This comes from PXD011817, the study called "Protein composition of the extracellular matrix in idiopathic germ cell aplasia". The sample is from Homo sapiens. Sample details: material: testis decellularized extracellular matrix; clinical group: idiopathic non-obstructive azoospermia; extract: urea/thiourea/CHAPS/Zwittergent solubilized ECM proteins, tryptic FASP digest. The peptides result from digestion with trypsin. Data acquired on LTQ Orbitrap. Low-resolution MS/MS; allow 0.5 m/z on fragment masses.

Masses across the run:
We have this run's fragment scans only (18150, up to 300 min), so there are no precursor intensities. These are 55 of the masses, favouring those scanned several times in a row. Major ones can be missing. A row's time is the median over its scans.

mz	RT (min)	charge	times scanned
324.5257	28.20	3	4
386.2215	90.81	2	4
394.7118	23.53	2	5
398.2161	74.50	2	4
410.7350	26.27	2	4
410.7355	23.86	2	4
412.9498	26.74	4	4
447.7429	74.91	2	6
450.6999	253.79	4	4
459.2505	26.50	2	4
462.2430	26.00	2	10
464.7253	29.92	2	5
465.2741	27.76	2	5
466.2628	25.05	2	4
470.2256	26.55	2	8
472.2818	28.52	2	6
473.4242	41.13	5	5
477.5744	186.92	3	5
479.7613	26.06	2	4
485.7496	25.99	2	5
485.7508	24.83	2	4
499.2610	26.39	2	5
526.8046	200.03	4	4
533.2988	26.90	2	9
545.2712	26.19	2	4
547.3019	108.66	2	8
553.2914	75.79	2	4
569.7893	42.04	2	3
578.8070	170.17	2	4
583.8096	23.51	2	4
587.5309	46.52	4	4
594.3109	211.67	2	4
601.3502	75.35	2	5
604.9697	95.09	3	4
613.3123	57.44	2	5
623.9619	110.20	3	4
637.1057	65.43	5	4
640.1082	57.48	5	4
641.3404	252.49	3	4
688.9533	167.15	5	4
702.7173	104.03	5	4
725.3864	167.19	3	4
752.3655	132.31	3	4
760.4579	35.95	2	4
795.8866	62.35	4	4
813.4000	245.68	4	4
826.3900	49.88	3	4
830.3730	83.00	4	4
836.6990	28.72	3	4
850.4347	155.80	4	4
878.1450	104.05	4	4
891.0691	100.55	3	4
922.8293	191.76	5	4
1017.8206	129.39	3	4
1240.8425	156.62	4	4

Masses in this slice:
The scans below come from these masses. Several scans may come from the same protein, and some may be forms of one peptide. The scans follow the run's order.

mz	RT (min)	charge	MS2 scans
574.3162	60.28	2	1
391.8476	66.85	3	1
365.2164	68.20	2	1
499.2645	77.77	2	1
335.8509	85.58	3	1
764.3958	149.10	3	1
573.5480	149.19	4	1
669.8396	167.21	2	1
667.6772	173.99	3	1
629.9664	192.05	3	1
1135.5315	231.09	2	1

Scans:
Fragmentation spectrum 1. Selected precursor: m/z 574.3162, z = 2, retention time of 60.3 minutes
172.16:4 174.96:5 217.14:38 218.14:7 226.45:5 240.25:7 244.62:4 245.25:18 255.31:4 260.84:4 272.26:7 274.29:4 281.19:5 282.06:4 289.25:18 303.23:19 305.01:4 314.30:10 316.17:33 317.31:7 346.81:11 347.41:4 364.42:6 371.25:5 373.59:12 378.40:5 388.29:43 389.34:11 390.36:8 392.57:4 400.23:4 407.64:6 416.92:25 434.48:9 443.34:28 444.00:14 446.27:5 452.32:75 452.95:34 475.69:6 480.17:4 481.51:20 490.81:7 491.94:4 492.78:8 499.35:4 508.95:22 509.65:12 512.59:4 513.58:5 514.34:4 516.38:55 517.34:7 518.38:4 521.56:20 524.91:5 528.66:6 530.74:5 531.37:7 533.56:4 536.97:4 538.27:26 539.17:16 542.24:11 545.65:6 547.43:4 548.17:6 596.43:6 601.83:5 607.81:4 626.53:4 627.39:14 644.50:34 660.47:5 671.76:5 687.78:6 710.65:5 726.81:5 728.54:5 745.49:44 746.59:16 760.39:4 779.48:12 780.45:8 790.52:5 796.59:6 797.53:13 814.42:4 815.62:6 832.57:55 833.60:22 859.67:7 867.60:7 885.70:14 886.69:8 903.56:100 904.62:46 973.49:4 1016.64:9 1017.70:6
Suggested sequence: MLASTQKVNR
Assignment confidence: firm, 99%
Lower-ranked matches: none found
Source protein: Laminin subunit alpha-1 (LAMA1, P25391)
Identified fragments: 289.25 y2 | 388.29 y3 | 516.38 y4 | 644.50 y5 | 745.49 y6 | 832.57 y7 | 416.92 y7++ | 903.56 y8 | 452.32 y8++ | 1016.64 y9 | 508.95 y9++ | 245.25 b2 | 316.17 b3 | 760.39 b7 | 859.67 b8 | 973.49 b9 | 371.25 y3-NH3 | 499.35 y4-NH3 | 627.39 y5-NH3 | 443.34 y8-H2O++ | 217.14 a2 | 389.34 y3 iso1 | 517.34 y4 iso1 | 746.59 y6 iso1 | 833.60 y7 iso1 | 904.62 y8 iso1 | 1017.70 y9 iso1

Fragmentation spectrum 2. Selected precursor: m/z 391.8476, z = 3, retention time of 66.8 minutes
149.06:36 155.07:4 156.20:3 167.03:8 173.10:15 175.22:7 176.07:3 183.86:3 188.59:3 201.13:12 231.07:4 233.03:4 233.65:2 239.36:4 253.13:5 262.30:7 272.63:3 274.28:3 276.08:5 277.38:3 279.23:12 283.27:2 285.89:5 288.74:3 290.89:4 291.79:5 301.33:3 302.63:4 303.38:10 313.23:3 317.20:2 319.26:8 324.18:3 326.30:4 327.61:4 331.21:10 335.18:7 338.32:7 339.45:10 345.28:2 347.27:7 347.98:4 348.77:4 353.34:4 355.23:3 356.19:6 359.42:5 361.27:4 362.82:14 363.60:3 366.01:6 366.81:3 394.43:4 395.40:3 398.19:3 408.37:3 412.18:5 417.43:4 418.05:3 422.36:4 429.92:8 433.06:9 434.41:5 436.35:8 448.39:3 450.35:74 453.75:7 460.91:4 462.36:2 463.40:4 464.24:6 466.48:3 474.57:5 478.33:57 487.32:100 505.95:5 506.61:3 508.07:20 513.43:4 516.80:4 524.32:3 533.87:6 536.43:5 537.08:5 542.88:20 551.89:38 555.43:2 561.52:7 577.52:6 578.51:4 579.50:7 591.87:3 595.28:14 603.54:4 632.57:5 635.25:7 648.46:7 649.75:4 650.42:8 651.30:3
Suggested sequence: AEDHAAEFQR
Assignment confidence: firm, 99%
Lower-ranked matches: none found
Source protein: Laminin subunit alpha-1 (LAMA1, P25391)
Identified fragments: 175.22 y1 | 303.38 y2 | 450.35 y3 | 650.42 y5 | 487.32 y8++ | 551.89 y9++ | 201.13 b2 | 524.32 b5 | 595.28 b6 | 362.82 b7++ | 478.33 y8-H2O++ | 542.88 y9-H2O++ | 173.10 a2 | 651.30 y5 iso1

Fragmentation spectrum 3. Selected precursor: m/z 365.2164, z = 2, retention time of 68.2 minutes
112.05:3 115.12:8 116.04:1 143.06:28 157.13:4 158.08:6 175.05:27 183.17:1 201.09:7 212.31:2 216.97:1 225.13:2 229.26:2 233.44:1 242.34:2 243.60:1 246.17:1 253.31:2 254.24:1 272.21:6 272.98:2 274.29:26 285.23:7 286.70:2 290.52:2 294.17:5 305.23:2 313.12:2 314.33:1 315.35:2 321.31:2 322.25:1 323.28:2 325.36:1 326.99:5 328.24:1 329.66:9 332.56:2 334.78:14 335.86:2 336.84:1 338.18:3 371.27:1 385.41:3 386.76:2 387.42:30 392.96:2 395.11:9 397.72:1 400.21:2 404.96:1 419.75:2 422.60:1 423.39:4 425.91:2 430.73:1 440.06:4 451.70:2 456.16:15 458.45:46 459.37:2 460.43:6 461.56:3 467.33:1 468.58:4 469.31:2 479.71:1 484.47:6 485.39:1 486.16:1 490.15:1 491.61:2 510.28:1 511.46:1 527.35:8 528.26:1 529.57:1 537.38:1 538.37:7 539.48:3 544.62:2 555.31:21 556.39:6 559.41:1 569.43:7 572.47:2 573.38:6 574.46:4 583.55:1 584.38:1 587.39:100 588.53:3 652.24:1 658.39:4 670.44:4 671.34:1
Suggested sequence: AAEALVR
Assignment confidence: firm, 98%
Lower-ranked matches: none found
Source protein: Laminin subunit alpha-1 (LAMA1, P25391)
Identified fragments: 175.05 y1 | 274.29 y2 | 387.42 y3 | 458.45 y4 | 587.39 y5 | 658.39 y6 | 329.66 y6++ | 143.06 b2 | 272.21 b3 | 456.16 b5 | 555.31 b6 | 157.13 y1-H2O | 158.08 y1-NH3 | 569.43 y5-H2O | 115.12 a2 | 527.35 a6 | 459.37 y4 iso1 | 556.39 b6 iso1 | 588.53 y5 iso1

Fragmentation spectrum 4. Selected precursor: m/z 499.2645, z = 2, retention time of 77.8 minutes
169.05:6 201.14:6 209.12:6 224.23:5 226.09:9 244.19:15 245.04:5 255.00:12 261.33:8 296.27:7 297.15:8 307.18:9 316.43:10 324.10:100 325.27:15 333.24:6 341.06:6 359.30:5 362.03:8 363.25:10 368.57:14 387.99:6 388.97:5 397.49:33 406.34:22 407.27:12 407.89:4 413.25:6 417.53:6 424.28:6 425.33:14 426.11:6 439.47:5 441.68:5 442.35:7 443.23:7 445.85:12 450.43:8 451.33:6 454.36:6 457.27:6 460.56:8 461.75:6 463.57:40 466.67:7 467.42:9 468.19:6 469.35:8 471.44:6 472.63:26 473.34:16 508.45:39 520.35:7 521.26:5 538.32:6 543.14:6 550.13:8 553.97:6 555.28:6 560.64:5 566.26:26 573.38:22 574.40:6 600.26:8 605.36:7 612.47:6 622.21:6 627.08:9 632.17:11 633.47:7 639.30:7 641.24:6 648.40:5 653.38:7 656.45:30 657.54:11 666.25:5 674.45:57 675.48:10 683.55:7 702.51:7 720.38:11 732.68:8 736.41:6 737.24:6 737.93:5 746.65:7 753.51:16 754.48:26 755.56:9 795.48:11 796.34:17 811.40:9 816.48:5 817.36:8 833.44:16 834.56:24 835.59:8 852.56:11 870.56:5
Suggested sequence: WHTLQANK
Assignment confidence: firm, 99%
Lower-ranked matches: none found
Source protein: Laminin subunit alpha-1 (LAMA1, P25391)
Identified fragments: 261.33 y2 | 573.38 y5 | 674.45 y6 | 811.40 y7 | 406.34 y7++ | 324.10 b2 | 425.33 b3 | 538.32 b4 | 666.25 b5 | 244.19 y2-NH3 | 656.45 y6-H2O | 520.35 b4-H2O | 648.40 b5-H2O | 720.38 b6-NH3 | 833.44 b7-H2O | 296.27 a2 | 397.49 y7-H2O++ or a3 | 574.40 y5 iso1 | 657.54 y6-H2O iso1 | 675.48 y6 iso1

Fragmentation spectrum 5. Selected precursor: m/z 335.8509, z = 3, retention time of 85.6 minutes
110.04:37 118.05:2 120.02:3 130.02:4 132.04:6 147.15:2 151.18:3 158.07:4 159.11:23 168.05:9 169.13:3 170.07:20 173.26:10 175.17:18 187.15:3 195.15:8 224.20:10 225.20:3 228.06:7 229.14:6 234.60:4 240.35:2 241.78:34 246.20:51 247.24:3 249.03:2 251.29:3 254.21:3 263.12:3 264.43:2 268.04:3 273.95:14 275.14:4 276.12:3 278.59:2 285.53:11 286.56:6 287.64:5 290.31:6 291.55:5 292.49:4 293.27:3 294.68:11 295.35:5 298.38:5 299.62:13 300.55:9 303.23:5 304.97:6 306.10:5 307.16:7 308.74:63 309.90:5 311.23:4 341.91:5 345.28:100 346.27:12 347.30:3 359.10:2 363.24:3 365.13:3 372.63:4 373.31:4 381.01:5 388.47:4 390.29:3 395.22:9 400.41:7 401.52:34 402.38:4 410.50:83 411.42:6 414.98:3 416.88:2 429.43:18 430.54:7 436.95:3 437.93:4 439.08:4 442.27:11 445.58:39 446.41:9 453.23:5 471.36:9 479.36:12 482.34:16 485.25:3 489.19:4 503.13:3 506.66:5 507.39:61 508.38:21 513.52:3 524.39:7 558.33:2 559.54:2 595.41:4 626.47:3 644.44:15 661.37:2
Suggested sequence: WHSIHVAR
Assignment confidence: firm, 99%
Lower-ranked matches: none found
Source protein: Laminin subunit alpha-1 (LAMA1, P25391)
Identified fragments: 175.17 y1 | 246.20 y2 | 345.28 y3 | 173.26 y3++ | 482.34 y4 | 241.78 y4++ | 595.41 y5 | 410.50 y7++ | 273.95 y7+++ | 524.39 b4 | 661.37 b5 | 110.04 Imm-H | 159.11 Imm-W

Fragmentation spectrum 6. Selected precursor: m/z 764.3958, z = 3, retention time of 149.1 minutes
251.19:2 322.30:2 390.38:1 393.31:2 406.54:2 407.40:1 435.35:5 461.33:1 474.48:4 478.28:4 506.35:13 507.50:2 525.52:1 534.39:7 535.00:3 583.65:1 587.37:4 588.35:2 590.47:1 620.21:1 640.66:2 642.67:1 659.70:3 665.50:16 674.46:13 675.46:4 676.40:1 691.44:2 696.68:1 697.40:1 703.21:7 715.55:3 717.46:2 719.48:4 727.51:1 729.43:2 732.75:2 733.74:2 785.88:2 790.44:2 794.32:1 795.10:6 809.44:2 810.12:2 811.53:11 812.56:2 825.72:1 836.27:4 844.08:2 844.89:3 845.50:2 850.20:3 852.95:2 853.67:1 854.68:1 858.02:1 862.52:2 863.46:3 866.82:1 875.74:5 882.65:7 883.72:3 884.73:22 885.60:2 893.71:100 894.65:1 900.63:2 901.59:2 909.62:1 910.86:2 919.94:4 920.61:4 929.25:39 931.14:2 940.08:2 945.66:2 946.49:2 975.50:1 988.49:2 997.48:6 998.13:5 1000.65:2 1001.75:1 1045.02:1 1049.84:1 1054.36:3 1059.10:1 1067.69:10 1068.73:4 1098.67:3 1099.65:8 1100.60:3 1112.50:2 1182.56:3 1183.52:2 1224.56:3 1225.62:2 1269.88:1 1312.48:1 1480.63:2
Suggested sequence: ALLHAPTGTC[Carbamidomethyl]SDGQAHSISLVR
Assignment confidence: firm, 99%
Lower-ranked matches: none found
Source protein: Laminin subunit alpha-1 (LAMA1, P25391)
Identified fragments: 474.48 y4 | 587.37 y5 | 674.46 y6 | 811.53 y7 | 882.65 y8 | 1067.69 y10 | 1182.56 y11 | 715.55 y13++ | 844.89 y16++ | 893.71 y17++ | 929.25 y18++ | 997.48 y19++ | 665.50 y19+++ | 1054.36 y20++ | 435.35 b4 | 506.35 b5 | 1224.56 b12 | 809.44 b16++ | 884.73 y17-H2O++ | 988.49 y19-H2O++ | 900.63 b18-H2O++ | 507.50 b5 iso1 | 588.35 y5 iso1 | 675.46 y6 iso1 | 812.56 y7 iso1 | 883.72 y8 iso1 | 1068.73 y10 iso1 | 1183.52 y11 iso1 | 1225.62 b12 iso1

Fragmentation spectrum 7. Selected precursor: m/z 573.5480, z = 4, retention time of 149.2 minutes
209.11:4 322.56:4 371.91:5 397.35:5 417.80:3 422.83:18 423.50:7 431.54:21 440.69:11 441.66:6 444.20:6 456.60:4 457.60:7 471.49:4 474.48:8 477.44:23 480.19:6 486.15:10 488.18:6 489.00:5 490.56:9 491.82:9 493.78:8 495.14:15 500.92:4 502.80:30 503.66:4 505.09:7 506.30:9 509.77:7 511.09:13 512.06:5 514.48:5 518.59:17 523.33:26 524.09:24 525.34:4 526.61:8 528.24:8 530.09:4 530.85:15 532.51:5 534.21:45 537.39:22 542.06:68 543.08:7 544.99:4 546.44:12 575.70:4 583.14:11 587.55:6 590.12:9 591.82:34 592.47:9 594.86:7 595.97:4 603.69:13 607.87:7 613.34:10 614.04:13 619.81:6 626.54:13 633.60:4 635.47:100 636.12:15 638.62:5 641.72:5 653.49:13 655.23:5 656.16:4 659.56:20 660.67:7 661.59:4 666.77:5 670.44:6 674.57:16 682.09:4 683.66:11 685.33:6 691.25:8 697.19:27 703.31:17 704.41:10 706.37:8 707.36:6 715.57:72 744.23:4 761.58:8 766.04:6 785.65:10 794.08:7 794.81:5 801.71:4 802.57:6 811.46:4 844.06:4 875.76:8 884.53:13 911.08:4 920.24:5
Same neutral mass as scan 6, at another charge and at about the same time. Shared peaks include scan 6's b5, y6, y7 and y13++.
Suggested sequence: ALLHAPTGTC[Carbamidomethyl]SDGQAHSISLVR
Assignment confidence: firm, 99%
Lower-ranked matches: none found
Source protein: Laminin subunit alpha-1 (LAMA1, P25391)
Identified fragments: 674.57 y6 | 811.46 y7 | 591.82 y11++ | 635.47 y12++ | 715.57 y13++ | 477.44 y13+++ | 703.31 y20+++ | 506.30 b5 | 546.44 b11-H2O++ | 534.21 y10++ or b16-H2O+++

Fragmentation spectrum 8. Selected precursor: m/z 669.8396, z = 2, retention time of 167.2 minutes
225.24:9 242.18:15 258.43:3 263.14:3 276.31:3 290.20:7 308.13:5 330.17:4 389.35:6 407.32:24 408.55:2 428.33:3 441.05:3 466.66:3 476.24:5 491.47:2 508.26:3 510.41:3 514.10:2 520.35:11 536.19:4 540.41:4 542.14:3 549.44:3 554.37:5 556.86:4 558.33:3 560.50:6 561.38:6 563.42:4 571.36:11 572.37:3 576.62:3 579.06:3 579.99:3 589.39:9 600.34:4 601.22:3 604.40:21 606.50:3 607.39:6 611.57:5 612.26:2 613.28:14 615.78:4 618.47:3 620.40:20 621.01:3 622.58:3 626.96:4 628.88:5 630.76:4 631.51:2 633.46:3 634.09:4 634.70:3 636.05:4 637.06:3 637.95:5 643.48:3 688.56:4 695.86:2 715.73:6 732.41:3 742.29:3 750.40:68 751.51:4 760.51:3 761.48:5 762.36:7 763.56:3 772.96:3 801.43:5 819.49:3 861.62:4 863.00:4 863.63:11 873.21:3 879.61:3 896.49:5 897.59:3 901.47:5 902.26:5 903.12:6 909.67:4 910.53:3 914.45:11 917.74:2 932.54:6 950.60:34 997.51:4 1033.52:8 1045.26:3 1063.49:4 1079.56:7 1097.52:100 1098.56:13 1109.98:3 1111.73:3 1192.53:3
Suggested sequence: LQM[Oxidation]SITEIMEK
Assignment confidence: firm, 99%
Lower-ranked matches: none found
Source protein: Laminin subunit alpha-1 (LAMA1, P25391)
Identified fragments: 276.31 y2 | 407.32 y3 | 520.35 y4 | 750.40 y6 | 863.63 y7 | 950.60 y8 | 1097.52 y9 | 613.28 y10++ | 242.18 b2 | 476.24 b4 | 589.39 b5 | 819.49 b7 | 1063.49 b9 | 1192.53 b10 | 732.41 y6-H2O | 1079.56 y9-H2O | 604.40 y10-H2O++ | 225.24 b2-NH3 | 571.36 b5-H2O | 801.43 b7-H2O | 914.45 b8-H2O | 751.51 y6 iso1 | 1098.56 y9 iso1

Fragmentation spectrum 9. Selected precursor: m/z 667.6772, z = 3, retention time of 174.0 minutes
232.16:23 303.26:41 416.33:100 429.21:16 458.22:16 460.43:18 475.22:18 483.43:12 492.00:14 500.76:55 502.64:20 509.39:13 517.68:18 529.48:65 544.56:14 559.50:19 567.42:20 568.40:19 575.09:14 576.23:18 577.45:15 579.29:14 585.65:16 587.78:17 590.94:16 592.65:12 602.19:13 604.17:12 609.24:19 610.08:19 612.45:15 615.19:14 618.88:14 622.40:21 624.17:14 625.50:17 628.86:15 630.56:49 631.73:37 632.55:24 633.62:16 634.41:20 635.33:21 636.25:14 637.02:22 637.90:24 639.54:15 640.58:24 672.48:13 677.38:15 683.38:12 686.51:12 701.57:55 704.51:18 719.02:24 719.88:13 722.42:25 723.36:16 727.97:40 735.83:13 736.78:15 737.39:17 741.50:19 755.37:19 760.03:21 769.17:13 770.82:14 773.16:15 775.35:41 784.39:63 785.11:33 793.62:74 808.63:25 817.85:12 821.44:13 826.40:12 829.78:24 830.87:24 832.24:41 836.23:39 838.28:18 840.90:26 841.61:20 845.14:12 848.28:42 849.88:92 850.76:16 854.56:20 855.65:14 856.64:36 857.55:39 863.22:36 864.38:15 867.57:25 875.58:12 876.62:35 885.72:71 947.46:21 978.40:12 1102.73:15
Suggested sequence: ETHQLLQDSTM[Oxidation]ATLLAGR
Assignment confidence: firm, 99%
Lower-ranked matches: none found
Source protein: Laminin subunit alpha-1 (LAMA1, P25391)
Identified fragments: 232.16 y2 | 303.26 y3 | 416.33 y4 | 529.48 y5 | 630.56 y6 | 701.57 y7 | 848.28 y8 | 640.58 y12++ | 817.85 y15++ | 609.24 b5 | 722.42 b6 | 483.43 b8++ | 686.51 b12++ | 793.62 b14++ | 849.88 b15++ | 885.72 b16++ | 723.36 b6 iso1

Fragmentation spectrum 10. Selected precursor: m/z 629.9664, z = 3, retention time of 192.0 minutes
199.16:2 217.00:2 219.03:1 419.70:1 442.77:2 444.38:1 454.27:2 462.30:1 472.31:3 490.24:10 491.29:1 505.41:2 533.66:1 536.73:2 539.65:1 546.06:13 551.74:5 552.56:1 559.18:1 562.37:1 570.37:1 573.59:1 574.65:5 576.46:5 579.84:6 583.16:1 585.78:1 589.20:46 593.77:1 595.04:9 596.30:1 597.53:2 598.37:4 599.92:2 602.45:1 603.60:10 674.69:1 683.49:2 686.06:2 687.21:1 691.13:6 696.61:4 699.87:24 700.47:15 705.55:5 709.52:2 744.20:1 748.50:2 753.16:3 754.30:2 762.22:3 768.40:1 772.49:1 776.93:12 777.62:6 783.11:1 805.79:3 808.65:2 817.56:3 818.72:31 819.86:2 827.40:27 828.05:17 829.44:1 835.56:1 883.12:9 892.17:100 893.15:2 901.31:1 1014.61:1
Suggested sequence: AFELHGVFLHSC[Carbamidomethyl]PGTES
Assignment confidence: firm, 99%
Lower-ranked matches: none found
Source protein: Laminin subunit alpha-1 (LAMA1, P25391)
Identified fragments: 490.24 y5 | 598.37 b5 | 576.46 b10++ | 699.87 b12++ | 776.93 b14++ | 827.40 b15++ | 892.17 b16++ | 595.04 b16+++ | 472.31 y5-H2O | 705.55 y13-H2O++ | 818.72 b15-H2O++ | 546.06 b15-H2O+++ | 883.12 b16-H2O++ | 589.20 b16-H2O+++ | 491.29 y5 iso1

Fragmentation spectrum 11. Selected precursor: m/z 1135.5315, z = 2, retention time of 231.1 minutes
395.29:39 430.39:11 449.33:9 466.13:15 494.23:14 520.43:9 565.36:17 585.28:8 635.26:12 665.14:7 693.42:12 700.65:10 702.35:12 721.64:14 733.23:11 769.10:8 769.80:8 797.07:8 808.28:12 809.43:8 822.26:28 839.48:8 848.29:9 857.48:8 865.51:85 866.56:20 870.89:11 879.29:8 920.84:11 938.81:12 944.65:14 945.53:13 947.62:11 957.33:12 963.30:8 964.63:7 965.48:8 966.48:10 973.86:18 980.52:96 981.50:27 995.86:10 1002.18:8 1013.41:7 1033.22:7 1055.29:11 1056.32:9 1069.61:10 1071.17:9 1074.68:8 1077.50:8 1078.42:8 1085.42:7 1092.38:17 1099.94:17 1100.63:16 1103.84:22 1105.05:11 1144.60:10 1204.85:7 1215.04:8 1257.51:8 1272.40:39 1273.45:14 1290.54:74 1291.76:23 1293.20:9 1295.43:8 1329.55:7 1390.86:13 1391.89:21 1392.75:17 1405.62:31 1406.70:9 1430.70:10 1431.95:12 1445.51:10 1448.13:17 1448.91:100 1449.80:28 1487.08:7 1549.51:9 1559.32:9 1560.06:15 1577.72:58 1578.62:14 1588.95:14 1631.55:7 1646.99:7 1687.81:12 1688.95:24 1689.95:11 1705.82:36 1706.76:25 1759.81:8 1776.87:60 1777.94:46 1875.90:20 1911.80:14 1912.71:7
Suggested sequence: C[Carbamidomethyl]YAVAQEGTYFDGSGYAALVK
Assignment confidence: firm, 99%
Lower-ranked matches: none found
Source protein: Laminin subunit alpha-1 (LAMA1, P25391)
Identified fragments: 430.39 y4 | 721.64 y7 | 808.28 y8 | 865.51 y9 | 1391.89 y13 | 1448.91 y14 | 1577.72 y15 | 1705.82 y16 | 1776.87 y17 | 1875.90 y18 | 938.81 y18++ | 395.29 b3 | 494.23 b4 | 565.36 b5 | 693.42 b6 | 822.26 b7 | 879.29 b8 | 1405.62 b12 | 1549.51 b14 | 1911.80 b18 | 1430.70 y14-H2O | 1687.81 y16-H2O | 1759.81 y17-NH3 | 963.30 b9-NH3 | 1445.51 b13-NH3 | 466.13 a4 | 665.14 a6 | 980.52 y10 or b9 | 1290.54 y12 or b11 | 809.43 y8 iso1 | 866.56 y9 iso1 | 1392.75 y13 iso1 | 1406.70 b12 iso1 | 1449.80 y14 iso1 | 1578.62 y15 iso1 | 1706.76 y16 iso1 | 1777.94 y17 iso1 | 1912.71 b18 iso1

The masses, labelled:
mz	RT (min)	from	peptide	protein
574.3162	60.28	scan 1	MLASTQKVNR	LAMA1
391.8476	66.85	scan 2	AEDHAAEFQR	LAMA1
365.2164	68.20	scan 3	AAEALVR	LAMA1
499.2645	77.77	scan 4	WHTLQANK	LAMA1
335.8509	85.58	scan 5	WHSIHVAR	LAMA1
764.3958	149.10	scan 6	ALLHAPTGTC[Carbamidomethyl]SDGQAHSISLVR	LAMA1
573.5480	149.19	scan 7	ALLHAPTGTC[Carbamidomethyl]SDGQAHSISLVR	LAMA1
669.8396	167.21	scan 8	LQM[Oxidation]SITEIMEK	LAMA1
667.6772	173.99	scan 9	ETHQLLQDSTM[Oxidation]ATLLAGR	LAMA1
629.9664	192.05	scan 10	AFELHGVFLHSC[Carbamidomethyl]PGTES	LAMA1
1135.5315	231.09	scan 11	C[Carbamidomethyl]YAVAQEGTYFDGSGYAALVK	LAMA1

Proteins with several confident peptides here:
- Scans 1, 2, 3, 4, 5, 6, 7, 8, 9, 10 and 11: 10 peptides of Laminin subunit alpha-1 (LAMA1, P25391). These scans cover residues 1636-1645, 1664-1674, 1763-1769, 1871-1880, 2052-2069, 2201-2208, 2569-2590, 2885-2905, 2977-2984 and 3059-3075 of its 3075 residues.